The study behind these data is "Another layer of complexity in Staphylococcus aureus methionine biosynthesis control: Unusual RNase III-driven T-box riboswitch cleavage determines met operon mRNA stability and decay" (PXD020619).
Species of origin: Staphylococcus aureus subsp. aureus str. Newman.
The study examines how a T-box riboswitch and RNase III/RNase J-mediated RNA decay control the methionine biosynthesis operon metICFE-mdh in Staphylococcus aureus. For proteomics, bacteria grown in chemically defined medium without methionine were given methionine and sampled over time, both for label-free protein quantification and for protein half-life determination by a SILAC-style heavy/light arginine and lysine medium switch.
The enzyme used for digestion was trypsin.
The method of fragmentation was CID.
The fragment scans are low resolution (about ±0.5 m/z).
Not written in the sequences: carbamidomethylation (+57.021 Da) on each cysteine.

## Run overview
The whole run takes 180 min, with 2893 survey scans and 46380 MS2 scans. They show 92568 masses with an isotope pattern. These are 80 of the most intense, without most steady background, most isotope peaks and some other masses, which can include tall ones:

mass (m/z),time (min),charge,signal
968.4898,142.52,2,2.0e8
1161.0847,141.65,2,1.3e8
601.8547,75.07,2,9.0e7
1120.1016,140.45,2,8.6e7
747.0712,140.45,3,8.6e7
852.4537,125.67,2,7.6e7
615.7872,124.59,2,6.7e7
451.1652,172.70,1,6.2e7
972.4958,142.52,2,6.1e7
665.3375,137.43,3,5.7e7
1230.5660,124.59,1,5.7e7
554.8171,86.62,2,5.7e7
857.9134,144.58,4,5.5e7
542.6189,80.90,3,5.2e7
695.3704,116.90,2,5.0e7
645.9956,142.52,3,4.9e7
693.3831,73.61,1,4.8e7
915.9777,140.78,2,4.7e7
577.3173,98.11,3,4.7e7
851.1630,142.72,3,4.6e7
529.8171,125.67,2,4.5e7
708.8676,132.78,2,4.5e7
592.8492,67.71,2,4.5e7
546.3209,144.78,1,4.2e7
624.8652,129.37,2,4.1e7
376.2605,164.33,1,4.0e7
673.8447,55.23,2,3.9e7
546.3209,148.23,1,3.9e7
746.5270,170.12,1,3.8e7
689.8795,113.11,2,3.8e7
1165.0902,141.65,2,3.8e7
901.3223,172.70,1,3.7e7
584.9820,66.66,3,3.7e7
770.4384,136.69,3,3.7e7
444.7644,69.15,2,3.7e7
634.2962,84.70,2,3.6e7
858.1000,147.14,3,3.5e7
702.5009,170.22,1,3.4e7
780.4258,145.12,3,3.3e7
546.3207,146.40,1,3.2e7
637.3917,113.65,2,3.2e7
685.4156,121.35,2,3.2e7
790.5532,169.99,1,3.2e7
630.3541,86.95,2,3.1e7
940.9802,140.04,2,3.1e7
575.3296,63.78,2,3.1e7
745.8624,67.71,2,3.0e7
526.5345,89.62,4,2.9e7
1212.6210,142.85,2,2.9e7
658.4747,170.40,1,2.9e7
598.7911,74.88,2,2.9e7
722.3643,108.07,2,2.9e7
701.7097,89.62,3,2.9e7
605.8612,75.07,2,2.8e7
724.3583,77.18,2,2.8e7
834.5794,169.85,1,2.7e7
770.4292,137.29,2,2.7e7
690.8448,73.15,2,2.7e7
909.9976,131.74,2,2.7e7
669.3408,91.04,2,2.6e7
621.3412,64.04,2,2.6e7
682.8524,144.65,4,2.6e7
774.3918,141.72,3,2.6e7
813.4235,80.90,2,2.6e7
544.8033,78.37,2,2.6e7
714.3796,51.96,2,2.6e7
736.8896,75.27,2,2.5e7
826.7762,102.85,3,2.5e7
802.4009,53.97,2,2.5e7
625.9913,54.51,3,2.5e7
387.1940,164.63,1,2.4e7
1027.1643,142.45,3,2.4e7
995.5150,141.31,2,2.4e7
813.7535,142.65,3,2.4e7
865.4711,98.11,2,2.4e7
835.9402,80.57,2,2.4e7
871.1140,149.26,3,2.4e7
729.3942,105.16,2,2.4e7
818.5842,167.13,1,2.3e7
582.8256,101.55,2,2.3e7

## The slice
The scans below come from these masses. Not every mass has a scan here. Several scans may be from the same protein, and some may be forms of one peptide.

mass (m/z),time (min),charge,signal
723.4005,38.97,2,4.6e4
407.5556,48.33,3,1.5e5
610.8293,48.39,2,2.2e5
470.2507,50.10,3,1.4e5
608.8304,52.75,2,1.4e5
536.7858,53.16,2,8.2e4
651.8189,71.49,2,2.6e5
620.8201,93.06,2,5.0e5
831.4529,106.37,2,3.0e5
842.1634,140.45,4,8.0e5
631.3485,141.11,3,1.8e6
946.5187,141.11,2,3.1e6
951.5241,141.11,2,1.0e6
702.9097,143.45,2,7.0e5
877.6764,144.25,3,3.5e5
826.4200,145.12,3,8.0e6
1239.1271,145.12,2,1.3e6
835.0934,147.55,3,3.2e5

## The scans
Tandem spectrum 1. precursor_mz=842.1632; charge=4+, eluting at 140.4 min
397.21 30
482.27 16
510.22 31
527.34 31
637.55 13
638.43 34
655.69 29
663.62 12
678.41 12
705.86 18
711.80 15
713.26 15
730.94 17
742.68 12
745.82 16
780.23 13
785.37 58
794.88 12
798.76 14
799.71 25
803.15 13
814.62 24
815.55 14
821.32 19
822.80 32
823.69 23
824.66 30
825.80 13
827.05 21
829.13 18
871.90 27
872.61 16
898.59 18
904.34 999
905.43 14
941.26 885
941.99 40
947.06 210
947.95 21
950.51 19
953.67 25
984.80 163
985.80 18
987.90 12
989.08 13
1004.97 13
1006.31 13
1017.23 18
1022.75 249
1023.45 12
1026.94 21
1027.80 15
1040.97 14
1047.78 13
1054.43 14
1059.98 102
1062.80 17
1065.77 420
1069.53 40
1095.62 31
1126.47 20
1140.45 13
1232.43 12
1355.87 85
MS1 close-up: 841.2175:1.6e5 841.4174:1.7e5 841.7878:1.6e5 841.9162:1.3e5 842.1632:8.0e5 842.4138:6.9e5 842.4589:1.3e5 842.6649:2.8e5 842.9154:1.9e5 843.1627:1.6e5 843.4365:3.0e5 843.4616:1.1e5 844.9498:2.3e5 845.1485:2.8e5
Best hit: GIENIQPFLYHFYDMSVGICHNGNLINAK via the M+1 peak
Probability correct: 98%
Fragment matches:
ion	m/z
y15++	814.62
y17++	953.67
y18++	1026.94
y19++	1095.62
y20+++	785.37
y21+++	822.80
y23++	1355.87
y23+++	904.34
y24+++	947.06
y25+++	984.80
y26+++	1022.75
y27+++	1065.77
b5+	527.34
b4-NH3+	397.21
b5-NH3+	510.22
b6-NH3+	638.43
y27-NH3+++ or y27-H2O+++	1059.98

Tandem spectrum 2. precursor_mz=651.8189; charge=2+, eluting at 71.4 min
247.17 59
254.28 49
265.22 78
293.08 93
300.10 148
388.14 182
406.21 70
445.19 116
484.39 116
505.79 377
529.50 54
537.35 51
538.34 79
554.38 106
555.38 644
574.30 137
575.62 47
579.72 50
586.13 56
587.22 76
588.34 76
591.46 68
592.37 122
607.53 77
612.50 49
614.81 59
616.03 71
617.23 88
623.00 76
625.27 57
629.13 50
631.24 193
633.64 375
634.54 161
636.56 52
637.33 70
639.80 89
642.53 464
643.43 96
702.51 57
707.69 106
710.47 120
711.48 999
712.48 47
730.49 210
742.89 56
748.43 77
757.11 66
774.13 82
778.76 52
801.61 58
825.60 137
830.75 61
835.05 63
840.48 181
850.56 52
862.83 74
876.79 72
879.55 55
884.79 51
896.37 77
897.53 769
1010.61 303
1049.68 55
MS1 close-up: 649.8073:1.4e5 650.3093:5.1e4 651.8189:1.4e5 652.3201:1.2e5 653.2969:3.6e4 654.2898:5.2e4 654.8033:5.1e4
Best hit: EYLGEGVADDVK(+8)
Probability correct: 99%
Fragment matches:
ion	m/z
y2+	254.28
y4+	484.39
y5+	555.38
y7+	711.48
y8+	840.48
y9+	897.53
y10+	1010.61
y10++	505.79
b2+	293.08
b3+	406.21
b5+	592.37
b7+	748.43
y5-H2O+	537.35
y5-NH3+	538.34
y6-NH3+	637.33
y9-H2O+	879.55
b3-H2O+	388.14
b4-H2O+	445.19
b5-H2O+	574.30
b7-H2O+	730.49
a2+	265.22
p-H2O++	642.53
y7+ M+1	712.48

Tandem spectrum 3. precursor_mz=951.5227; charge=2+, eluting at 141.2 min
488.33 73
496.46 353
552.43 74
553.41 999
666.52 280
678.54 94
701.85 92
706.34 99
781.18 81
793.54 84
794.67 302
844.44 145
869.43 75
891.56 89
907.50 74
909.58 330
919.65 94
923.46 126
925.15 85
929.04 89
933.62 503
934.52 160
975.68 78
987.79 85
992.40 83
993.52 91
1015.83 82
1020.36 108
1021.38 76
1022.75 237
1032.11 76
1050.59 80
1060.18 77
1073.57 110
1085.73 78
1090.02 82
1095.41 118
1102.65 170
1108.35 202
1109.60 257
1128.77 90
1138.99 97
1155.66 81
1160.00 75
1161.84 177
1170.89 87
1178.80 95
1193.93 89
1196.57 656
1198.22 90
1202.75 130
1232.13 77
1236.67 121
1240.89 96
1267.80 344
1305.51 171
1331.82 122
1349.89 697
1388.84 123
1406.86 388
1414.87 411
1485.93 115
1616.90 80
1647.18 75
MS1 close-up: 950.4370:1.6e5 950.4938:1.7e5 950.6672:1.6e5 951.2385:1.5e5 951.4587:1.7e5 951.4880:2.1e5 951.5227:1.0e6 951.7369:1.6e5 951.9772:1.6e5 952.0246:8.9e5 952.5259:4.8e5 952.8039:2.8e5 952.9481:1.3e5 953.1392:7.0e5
Best hit: FGLVAFASSLDQIGPLTR(+10)
Probability correct: 99%
Fragment matches:
ion	m/z
y4+	496.46
y5+	553.41
y6+	666.52
y7+	794.67
y8+	909.58
y9+	1022.75
y10+	1109.60
y11+	1196.57
y12+	1267.80
y13+	1414.87
y14+	1485.93
b5+	488.33
b7+	706.34
b8+	793.54
b10+	993.52
b12+	1236.67
b13+	1349.89
b14+	1406.86
b16+	1616.90
y8-H2O+	891.56
y11-H2O+	1178.80
b10-H2O+	975.68
b13-H2O+	1331.82
b14-H2O+	1388.84
a7+	678.54

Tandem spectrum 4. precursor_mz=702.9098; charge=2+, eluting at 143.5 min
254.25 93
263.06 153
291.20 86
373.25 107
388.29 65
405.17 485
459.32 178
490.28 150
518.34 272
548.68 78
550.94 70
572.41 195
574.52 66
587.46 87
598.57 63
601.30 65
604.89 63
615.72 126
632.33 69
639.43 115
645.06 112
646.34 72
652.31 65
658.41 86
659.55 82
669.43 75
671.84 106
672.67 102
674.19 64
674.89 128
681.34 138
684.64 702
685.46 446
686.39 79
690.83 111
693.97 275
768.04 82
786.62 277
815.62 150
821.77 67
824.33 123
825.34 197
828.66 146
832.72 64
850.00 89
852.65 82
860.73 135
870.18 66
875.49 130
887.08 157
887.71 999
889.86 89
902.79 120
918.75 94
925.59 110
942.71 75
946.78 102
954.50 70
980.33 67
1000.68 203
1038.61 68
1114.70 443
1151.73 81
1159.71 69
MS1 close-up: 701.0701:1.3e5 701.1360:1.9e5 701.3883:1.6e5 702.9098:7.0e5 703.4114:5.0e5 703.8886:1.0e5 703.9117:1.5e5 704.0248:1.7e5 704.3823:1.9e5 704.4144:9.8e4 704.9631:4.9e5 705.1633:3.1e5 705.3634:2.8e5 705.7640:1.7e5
Best hit: FKEIVLAKAEEK
Probability correct: 75%
Fragment matches:
ion	m/z
y8+	887.71
b4+	518.34
y6-NH3+	658.41
a4+	490.28
y3+ or b3+	405.17
y9+ or b9+	1000.68
p-H2O++	693.97

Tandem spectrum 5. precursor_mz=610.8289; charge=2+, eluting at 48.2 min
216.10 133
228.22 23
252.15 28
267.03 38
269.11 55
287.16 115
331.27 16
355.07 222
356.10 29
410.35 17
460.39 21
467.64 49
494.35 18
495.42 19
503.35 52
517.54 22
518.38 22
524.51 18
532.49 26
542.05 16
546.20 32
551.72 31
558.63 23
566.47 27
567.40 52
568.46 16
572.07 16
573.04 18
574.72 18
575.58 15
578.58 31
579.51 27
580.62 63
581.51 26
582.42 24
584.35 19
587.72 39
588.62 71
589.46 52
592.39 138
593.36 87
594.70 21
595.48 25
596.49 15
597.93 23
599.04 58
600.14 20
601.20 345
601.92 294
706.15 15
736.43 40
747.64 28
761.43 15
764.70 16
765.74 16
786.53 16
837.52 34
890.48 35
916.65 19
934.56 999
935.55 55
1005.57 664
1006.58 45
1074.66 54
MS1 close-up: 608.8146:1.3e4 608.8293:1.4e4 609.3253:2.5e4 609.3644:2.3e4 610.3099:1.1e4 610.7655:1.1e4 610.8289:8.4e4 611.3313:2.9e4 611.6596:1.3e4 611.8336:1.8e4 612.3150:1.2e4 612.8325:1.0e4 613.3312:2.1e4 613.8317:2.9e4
Best hit: SKAPTFEEALK
Probability correct: 99%
Fragment matches:
ion	m/z
y3+	331.27
y4+	460.39
y6+	736.43
y7+	837.52
y8+	934.56
y9+	1005.57
y9++	503.35
y10++	567.40
b2+	216.10
b3+	287.16
b7+	761.43
b8+	890.48
b10+	1074.66
p-H2O++	601.92
y8+ M+1	935.55
y9+ M+1	1006.58

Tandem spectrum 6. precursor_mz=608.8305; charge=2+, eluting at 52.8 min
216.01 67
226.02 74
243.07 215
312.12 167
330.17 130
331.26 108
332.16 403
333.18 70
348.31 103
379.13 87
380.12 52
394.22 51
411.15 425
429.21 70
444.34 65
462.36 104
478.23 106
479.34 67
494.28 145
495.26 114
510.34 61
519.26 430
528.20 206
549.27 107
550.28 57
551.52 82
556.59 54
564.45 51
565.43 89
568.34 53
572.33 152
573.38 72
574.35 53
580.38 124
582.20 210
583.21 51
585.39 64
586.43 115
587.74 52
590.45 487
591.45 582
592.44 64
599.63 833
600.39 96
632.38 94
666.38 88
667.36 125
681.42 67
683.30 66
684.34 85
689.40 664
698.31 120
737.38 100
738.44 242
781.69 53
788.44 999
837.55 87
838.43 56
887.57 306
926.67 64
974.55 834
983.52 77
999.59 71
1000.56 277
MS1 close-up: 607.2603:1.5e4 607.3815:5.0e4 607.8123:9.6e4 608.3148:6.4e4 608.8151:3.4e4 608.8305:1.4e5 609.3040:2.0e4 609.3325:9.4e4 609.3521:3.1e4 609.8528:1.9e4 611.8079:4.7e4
Best hit: NQSVVGIGEVSK
Probability correct: 99%
Fragment matches:
ion	m/z
y3+	333.18
y4+	462.36
y5+	519.26
y6+	632.38
y7+	689.40
y8+	788.44
y9+	887.57
y10+	974.55
b2+	243.07
b3+	330.17
b4+	429.21
b5+	528.20
b6+	585.39
b7+	698.31
b10+	983.52
b2-NH3+	226.02
b3-H2O+	312.12
b4-H2O+	411.15
b5-H2O+	510.34
b6-NH3+	568.34
b7-NH3+	681.42
b8-H2O+	737.38
b8-NH3+	738.44
p-H2O++	599.63

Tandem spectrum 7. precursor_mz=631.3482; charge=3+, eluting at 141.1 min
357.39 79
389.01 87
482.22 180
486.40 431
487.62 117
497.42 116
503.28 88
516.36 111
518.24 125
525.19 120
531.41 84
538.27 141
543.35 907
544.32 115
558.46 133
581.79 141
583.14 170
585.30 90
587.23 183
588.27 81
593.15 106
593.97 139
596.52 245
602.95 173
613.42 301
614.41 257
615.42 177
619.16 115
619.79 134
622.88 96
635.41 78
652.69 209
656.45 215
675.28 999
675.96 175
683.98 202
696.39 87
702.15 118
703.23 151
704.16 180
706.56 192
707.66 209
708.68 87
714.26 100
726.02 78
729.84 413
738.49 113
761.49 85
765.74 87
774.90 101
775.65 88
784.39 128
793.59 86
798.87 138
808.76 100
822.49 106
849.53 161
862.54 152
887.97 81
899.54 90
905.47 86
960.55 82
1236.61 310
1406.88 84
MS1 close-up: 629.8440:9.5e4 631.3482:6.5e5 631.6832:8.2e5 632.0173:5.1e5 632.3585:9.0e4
Compared with scan 3, this peptide measures about 10.01 Da lighter. Recurring here: that scan's b7+, b8+, b12+ and b14+. Moved by the same mass: scan 3's y4+ to 486.40, y5+ to 543.35, y6+ to 656.45, y7+ to 784.39, y8+ to 899.54.
Best hit: FGLVAFASSLDQIGPLTR
Probability correct: 99%
Fragment matches:
ion	m/z
y4+	486.40
y5+	543.35
y6+	656.45
y7+	784.39
y8+	899.54
y11++	593.97
y13++	703.23
y14++	738.49
b6+	635.41
b7+	706.56
b8+	793.59
b10++	497.42
b12+	1236.61
b12++	619.16
b13++	675.28
b14+	1406.88
b14++	704.16
y5+ M+1	544.32

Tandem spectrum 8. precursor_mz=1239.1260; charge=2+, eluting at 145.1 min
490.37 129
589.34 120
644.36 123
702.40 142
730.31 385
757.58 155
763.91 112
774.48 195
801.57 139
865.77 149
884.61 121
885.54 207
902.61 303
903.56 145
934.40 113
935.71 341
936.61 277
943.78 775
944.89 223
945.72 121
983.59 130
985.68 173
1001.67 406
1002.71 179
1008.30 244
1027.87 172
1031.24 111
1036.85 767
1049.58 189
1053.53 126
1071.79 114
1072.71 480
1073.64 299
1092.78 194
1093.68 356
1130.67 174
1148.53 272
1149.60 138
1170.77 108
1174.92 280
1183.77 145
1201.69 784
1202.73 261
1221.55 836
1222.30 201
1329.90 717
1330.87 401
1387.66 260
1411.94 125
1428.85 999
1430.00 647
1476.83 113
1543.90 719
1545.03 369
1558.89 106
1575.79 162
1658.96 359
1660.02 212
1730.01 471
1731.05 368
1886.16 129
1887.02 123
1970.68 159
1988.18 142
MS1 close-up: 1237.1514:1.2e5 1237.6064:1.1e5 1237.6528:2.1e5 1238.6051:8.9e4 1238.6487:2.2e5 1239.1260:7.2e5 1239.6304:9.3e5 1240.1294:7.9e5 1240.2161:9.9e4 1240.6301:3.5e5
Compared with scan 2, this peptide measures about 1174.61 Da heavier. Shifted by that mass: scan 2's y2+ to 1428.85 (y13+ here), y4+ to 1658.96 (y15+ here), y5+ to 1730.01 (y16+ here), y7+ to 1886.16 (y18+ here).
Best hit: EYLGEGVADDVKEAVQNAVETLK
Probability correct: 99%
Fragment matches:
ion	m/z
y4+	490.37
y5+	589.34
y7+	774.48
y8+	902.61
y9+	1001.67
y10+	1072.71
y11+	1201.69
y12+	1329.90
y13+	1428.85
y14+	1543.90
y15+	1658.96
y16+	1730.01
y16++	865.77
y18+	1886.16
y18++	943.78
y19++	1008.30
y20++	1036.85
y22++	1174.92
b9+	934.40
b10+	1049.58
b11+	1148.53
b14+	1476.83
b15+	1575.79
b19+	1988.18
y7-NH3+	757.58
y8-H2O+	884.61
y8-NH3+	885.54
y9-H2O+	983.59
y11-H2O+	1183.77
y13-NH3+	1411.94
b8-H2O+	801.57
b11-H2O+	1130.67
b13-H2O+	1387.66
b15-NH3+	1558.89
y8+ M+1	903.56
y9+ M+1	1002.71
y10+ M+1	1073.64
b11+ M+1	1149.60
y11+ M+1	1202.73
y12+ M+1	1330.87
y13+ M+1	1430.00
y14+ M+1	1545.03
y15+ M+1	1660.02
y16+ M+1	1731.05
y18+ M+1	1887.02

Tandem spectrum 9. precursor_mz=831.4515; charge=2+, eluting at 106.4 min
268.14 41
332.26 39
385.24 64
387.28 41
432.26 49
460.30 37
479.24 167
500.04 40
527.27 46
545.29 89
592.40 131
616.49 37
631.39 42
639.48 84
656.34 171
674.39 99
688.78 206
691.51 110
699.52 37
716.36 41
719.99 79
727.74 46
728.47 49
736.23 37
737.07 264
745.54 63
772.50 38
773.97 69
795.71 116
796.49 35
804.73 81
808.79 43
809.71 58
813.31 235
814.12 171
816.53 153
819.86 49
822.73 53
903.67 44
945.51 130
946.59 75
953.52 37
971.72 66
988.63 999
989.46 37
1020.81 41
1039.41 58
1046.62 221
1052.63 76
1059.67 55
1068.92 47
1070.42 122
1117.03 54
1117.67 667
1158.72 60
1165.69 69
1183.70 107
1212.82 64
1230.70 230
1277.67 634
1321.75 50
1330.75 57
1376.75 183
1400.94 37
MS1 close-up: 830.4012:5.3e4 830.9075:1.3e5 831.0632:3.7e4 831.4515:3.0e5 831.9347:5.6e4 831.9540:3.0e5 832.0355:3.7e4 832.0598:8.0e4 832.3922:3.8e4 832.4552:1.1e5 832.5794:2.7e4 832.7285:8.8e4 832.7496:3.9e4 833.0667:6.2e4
Best hit: ATIVCEPSLVIFANK
Probability correct: 99%
Fragment matches:
ion	m/z
y3+	332.26
y4+	479.24
y5+	592.40
y6+	691.51
y7+	804.73
y9+	988.63
y10+	1117.67
y11+	1277.67
y11++	639.48
y12+	1376.75
y12++	688.78
y13++	745.54
b4+	385.24
b5+	545.29
b6+	674.39
b11+	1183.70
b12+	1330.75
b3-H2O+	268.14
b5-H2O+	527.27
b6-H2O+	656.34
b9-H2O+	953.52
b10-H2O+	1052.63
b11-H2O+	1165.69
y9+ M+1	989.46

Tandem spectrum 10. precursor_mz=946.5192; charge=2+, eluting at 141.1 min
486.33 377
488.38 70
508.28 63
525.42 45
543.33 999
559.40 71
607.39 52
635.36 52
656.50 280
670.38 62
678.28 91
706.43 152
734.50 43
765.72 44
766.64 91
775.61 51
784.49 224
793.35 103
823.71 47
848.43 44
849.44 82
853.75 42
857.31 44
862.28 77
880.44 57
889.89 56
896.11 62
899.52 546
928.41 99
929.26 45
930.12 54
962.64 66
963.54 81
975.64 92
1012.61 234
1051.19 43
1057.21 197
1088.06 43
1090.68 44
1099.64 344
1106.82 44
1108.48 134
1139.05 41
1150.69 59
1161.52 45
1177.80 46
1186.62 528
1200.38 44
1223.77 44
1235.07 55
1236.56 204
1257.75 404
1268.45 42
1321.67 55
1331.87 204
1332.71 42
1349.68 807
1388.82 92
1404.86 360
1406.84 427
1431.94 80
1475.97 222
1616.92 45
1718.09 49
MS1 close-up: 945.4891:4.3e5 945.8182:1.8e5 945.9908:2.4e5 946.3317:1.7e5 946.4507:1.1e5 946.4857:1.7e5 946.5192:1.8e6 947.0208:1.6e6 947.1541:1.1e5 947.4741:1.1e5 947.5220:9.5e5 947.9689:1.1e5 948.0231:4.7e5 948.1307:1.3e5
The same neutral mass as scan 7, at another charge and at about the same time. Recurring here: scan 7's b8+, b12+, b14+, y4+, y5+, y6+, y7+ and y8+.
Best hit: FGLVAFASSLDQIGPLTR
Probability correct: 99%
Fragment matches:
ion	m/z
y4+	486.33
y5+	543.33
y6+	656.50
y7+	784.49
y8+	899.52
y9+	1012.61
y10+	1099.64
y11+	1186.62
y12+	1257.75
y13+	1404.86
y14+	1475.97
b5+	488.38
b6+	635.36
b7+	706.43
b8+	793.35
b9+	880.44
b11+	1108.48
b12+	1236.56
b13+	1349.68
b14+	1406.84
b16+	1616.92
y5-H2O+	525.42
b10-H2O+	975.64
b11-H2O+	1090.68
b13-H2O+	1331.87
b14-H2O+	1388.82
a6+	607.39
a7+	678.28
a13+	1321.67

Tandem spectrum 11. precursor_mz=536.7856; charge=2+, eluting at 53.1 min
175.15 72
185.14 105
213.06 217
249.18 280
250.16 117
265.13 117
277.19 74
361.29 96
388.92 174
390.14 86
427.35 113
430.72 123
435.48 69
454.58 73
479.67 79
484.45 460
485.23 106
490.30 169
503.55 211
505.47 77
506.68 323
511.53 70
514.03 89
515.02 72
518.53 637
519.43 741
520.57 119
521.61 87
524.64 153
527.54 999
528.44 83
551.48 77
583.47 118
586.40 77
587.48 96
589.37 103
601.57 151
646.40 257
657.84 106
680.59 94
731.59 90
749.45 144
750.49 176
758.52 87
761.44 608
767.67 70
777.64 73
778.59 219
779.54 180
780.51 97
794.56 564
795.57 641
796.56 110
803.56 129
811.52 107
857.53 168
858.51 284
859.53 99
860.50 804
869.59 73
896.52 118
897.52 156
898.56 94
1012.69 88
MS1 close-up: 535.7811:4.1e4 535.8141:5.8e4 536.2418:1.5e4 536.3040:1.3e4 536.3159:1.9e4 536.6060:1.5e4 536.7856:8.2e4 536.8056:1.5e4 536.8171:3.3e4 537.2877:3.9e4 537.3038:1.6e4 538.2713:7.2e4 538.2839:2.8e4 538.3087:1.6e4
Best hit: VLVDGVEGER
Probability correct: 99%
Fragment matches:
ion	m/z
y1+	175.15
y3+	361.29
y4+	490.30
y5+	589.37
y6+	646.40
y7+	761.44
y8+	860.50
b4+	427.35
b5+	484.45
b6+	583.47
p-H2O++	527.54

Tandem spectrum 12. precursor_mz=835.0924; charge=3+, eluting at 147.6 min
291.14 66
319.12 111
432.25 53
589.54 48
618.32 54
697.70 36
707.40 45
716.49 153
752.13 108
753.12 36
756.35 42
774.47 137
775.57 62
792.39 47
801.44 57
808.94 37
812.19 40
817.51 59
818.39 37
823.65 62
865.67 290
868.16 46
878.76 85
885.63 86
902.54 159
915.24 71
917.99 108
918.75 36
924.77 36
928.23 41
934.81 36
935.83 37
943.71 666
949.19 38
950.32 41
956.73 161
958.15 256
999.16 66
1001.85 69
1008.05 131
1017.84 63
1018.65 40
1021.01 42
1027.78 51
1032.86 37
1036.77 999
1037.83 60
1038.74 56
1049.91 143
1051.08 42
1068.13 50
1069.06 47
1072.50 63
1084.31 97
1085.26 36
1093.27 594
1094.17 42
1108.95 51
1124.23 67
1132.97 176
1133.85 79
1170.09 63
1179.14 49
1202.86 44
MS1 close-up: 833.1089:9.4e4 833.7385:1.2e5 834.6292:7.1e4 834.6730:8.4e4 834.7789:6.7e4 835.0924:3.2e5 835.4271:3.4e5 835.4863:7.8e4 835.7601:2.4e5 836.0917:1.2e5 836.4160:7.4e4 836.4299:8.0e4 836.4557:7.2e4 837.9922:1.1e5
Compared with scan 8, this peptide measures about 26.02 Da heavier. The peaks in common include scan 8's y5+, y7+, y8+, y18++ and y20++.
Best hit: (+26)-EYLGEGVADDVKEAVQNAVETLK
Probability correct: 85%
Fragment matches:
ion	m/z
y5+	589.54
y7+	774.47
y8+	902.54
y17++	915.24
y18++	943.71
y20++	1036.77
y21++	1093.27
b2+	319.12
b3+	432.25
b5+	618.32
b13++	716.49
b14++	752.13
b15++	801.44
b18++	958.15
b22++	1179.14
y21-H2O++	1084.31
a2+	291.14
y16++ or b16++	865.67
y7+ M+1	775.57

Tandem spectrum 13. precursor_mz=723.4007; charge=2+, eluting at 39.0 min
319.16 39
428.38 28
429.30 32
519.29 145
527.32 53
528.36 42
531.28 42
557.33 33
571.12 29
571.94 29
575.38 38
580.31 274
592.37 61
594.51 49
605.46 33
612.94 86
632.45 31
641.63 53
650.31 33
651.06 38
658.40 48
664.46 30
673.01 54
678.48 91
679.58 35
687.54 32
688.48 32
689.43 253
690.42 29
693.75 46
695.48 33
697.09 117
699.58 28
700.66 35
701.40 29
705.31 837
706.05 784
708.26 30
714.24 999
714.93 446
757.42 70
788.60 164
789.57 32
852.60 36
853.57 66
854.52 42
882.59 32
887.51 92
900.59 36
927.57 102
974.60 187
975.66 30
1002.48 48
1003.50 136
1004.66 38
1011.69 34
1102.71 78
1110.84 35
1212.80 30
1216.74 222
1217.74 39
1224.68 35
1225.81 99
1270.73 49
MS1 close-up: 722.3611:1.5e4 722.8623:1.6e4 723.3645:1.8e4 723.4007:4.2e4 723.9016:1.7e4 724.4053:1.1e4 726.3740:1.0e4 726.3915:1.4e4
Against scan 6, this peptide measures about 229.14 Da heavier. Recurring here: scan 6's y5+, y6+, y7+, y8+, y9+ and y10+. Moved by the same mass: scan 6's b4+ to 658.40 (b6+ here), b5+ to 757.42 (b7+ here), b7+ to 927.57 (b9+ here), b10+ to 1212.80 (b12+ here).
Best hit: TKNQSVVGIGEVSK
Probability correct: 99%
Fragment matches:
ion	m/z
y5+	519.29
y6+	632.45
y7+	689.43
y8+	788.60
y9+	887.51
y10+	974.60
y11+	1102.71
y12+	1216.74
y13++	673.01
b6+	658.40
b7+	757.42
b9+	927.57
b12+	1212.80
a5+	531.28
p-H2O++	714.24
y7+ M+1	690.42
y8+ M+1	789.57
y10+ M+1	975.66
y12+ M+1	1217.74

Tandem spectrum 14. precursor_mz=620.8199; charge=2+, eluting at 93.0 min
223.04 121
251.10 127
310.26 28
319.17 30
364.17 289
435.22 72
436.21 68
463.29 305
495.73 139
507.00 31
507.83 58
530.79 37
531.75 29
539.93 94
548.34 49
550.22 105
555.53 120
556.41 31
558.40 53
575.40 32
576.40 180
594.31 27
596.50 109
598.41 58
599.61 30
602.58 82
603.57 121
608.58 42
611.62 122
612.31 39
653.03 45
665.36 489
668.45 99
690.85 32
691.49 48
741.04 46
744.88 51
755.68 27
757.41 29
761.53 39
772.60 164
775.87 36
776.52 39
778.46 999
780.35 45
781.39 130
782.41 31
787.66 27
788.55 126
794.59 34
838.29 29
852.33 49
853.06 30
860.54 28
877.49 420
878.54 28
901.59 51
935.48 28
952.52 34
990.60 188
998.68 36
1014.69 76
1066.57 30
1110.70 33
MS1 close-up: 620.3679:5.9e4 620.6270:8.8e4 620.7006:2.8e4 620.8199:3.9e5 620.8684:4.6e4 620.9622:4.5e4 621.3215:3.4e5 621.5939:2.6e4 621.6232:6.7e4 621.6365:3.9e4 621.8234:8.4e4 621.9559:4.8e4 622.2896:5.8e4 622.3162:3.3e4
Best hit: SYLVIDNFNR
Probability correct: 99%
Fragment matches:
ion	m/z
y4+	550.22
y5+	665.36
y6+	778.46
y7+	877.49
y8+	990.60
y8++	495.73
b2+	251.10
b3+	364.17
b4+	463.29
b5+	576.40
b6+	691.49
b8+	952.52
b9+	1066.57
y7-NH3+	860.54
b5-H2O+	558.40
b8-NH3+	935.48
a2+	223.04
a4+	435.22
a5+	548.34
p-H2O++	611.62
y7+ M+1	878.54

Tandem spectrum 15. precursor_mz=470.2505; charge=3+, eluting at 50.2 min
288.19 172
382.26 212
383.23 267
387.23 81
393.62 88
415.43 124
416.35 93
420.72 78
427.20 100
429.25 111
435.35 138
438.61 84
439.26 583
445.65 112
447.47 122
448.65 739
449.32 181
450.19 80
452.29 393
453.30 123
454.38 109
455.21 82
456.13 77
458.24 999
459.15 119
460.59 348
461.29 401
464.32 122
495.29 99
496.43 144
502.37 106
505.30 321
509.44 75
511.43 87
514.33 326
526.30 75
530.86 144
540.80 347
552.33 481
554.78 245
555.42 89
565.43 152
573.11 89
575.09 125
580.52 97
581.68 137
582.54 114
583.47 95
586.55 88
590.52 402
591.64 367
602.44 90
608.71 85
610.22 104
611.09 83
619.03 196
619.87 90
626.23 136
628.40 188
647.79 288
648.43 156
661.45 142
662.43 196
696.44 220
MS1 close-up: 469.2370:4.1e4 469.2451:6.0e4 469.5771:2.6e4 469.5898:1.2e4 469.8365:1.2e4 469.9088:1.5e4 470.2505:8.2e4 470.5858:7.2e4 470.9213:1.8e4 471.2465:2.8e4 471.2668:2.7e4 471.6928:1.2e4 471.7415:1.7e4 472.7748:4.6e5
Best hit: QTVAIMHNPEIR
Probability correct: 99%
Fragment matches:
ion	m/z
y2+	288.19
y4+	514.33
y5+	628.40
y8++	505.30
y9++	540.80
y10++	590.52
y6++ or b4-NH3+	383.23
y7++ or b8++	448.65

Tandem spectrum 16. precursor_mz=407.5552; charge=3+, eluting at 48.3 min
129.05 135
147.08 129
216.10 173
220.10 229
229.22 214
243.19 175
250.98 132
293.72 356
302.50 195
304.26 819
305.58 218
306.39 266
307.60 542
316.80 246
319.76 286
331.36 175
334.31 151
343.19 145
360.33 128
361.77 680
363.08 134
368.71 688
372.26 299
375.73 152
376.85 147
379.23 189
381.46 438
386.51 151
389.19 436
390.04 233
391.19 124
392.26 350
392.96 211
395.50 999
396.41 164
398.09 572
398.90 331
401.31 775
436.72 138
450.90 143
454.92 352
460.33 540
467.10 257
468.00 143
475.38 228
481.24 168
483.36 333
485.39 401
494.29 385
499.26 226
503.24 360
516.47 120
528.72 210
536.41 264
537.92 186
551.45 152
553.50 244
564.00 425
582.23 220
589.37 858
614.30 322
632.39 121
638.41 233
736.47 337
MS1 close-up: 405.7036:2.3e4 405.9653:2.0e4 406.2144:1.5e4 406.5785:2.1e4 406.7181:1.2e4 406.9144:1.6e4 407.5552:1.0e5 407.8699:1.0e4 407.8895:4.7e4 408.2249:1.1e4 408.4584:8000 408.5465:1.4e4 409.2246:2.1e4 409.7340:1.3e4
Same neutral mass as scan 5, in a different charge state and at about the same time. Shared peaks include that scan's b2+, y3+, y4+, y6+ and y9++.
Best hit: SKAPTFEEALK
Probability correct: 99%
Fragment matches:
ion	m/z
y1+	147.08
y3+	331.36
y4+	460.33
y5+	589.37
y6+	736.47
y6++	368.71
y9++	503.24
b2+	216.10
b5+	485.39
b6+	632.39
b6++	316.80
b7++	381.46
b9++	481.24
b10++	537.92
b5++ or y2-NH3+	243.19

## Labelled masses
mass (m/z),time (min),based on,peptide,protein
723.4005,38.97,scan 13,TKNQSVVGIGEVSK,Uncharacterized protein (A0A0H3K9S4)
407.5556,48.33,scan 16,SKAPTFEEALK,purF
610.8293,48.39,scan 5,SKAPTFEEALK,purF
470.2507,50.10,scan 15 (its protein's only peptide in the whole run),QTVAIMHNPEIR,panE (rests on one peptide)
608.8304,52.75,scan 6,NQSVVGIGEVSK,Uncharacterized protein (A0A0H3K9S4)
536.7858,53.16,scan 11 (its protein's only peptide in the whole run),VLVDGVEGER,bshC (rests on one peptide)
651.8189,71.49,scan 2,EYLGEGVADDVK(+8),gatA
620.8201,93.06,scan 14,SYLVIDNFNR,Uncharacterized protein (A0A0H3K9S4)
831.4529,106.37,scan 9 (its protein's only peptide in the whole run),ATIVCEPSLVIFANK,rnc (rests on one peptide)
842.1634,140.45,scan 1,GIENIQPFLYHFYDMSVGICHNGNLINAK via the M+1 peak,purF
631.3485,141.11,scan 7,FGLVAFASSLDQIGPLTR,gatA
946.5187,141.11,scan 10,FGLVAFASSLDQIGPLTR,gatA
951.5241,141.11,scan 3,FGLVAFASSLDQIGPLTR(+10),gatA
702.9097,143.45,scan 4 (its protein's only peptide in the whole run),FKEIVLAKAEEK (uncertain),"UPF0223 protein NCTC6133_01320 (A0A380DPH5), if the peptide is right (rests on one peptide)"
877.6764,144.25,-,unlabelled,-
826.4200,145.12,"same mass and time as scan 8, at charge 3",EYLGEGVADDVKEAVQNAVETLK,gatA
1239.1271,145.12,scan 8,EYLGEGVADDVKEAVQNAVETLK,gatA
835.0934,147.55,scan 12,(+26)-EYLGEGVADDVKEAVQNAVETLK,gatA

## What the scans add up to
- Scans 1, 5 and 16: 2 peptides of Amidophosphoribosyltransferase (purF, P65831). These scans cover residues 91-119 and 148-158 of its 494 residues.
- Scans 2, 3, 7, 8, 10 and 12: 3 peptides of Glutamyl-tRNA(Gln) amidotransferase subunit A (gatA, A6QIC8). These scans cover residues 201-218 and 266-288 of its 485 residues.
- Scans 6, 13 and 14: 3 peptides of Uncharacterized protein (NWMN_2045, A0A0H3K9S4). These scans cover residues 190-203 and 369-378 of its 457 residues.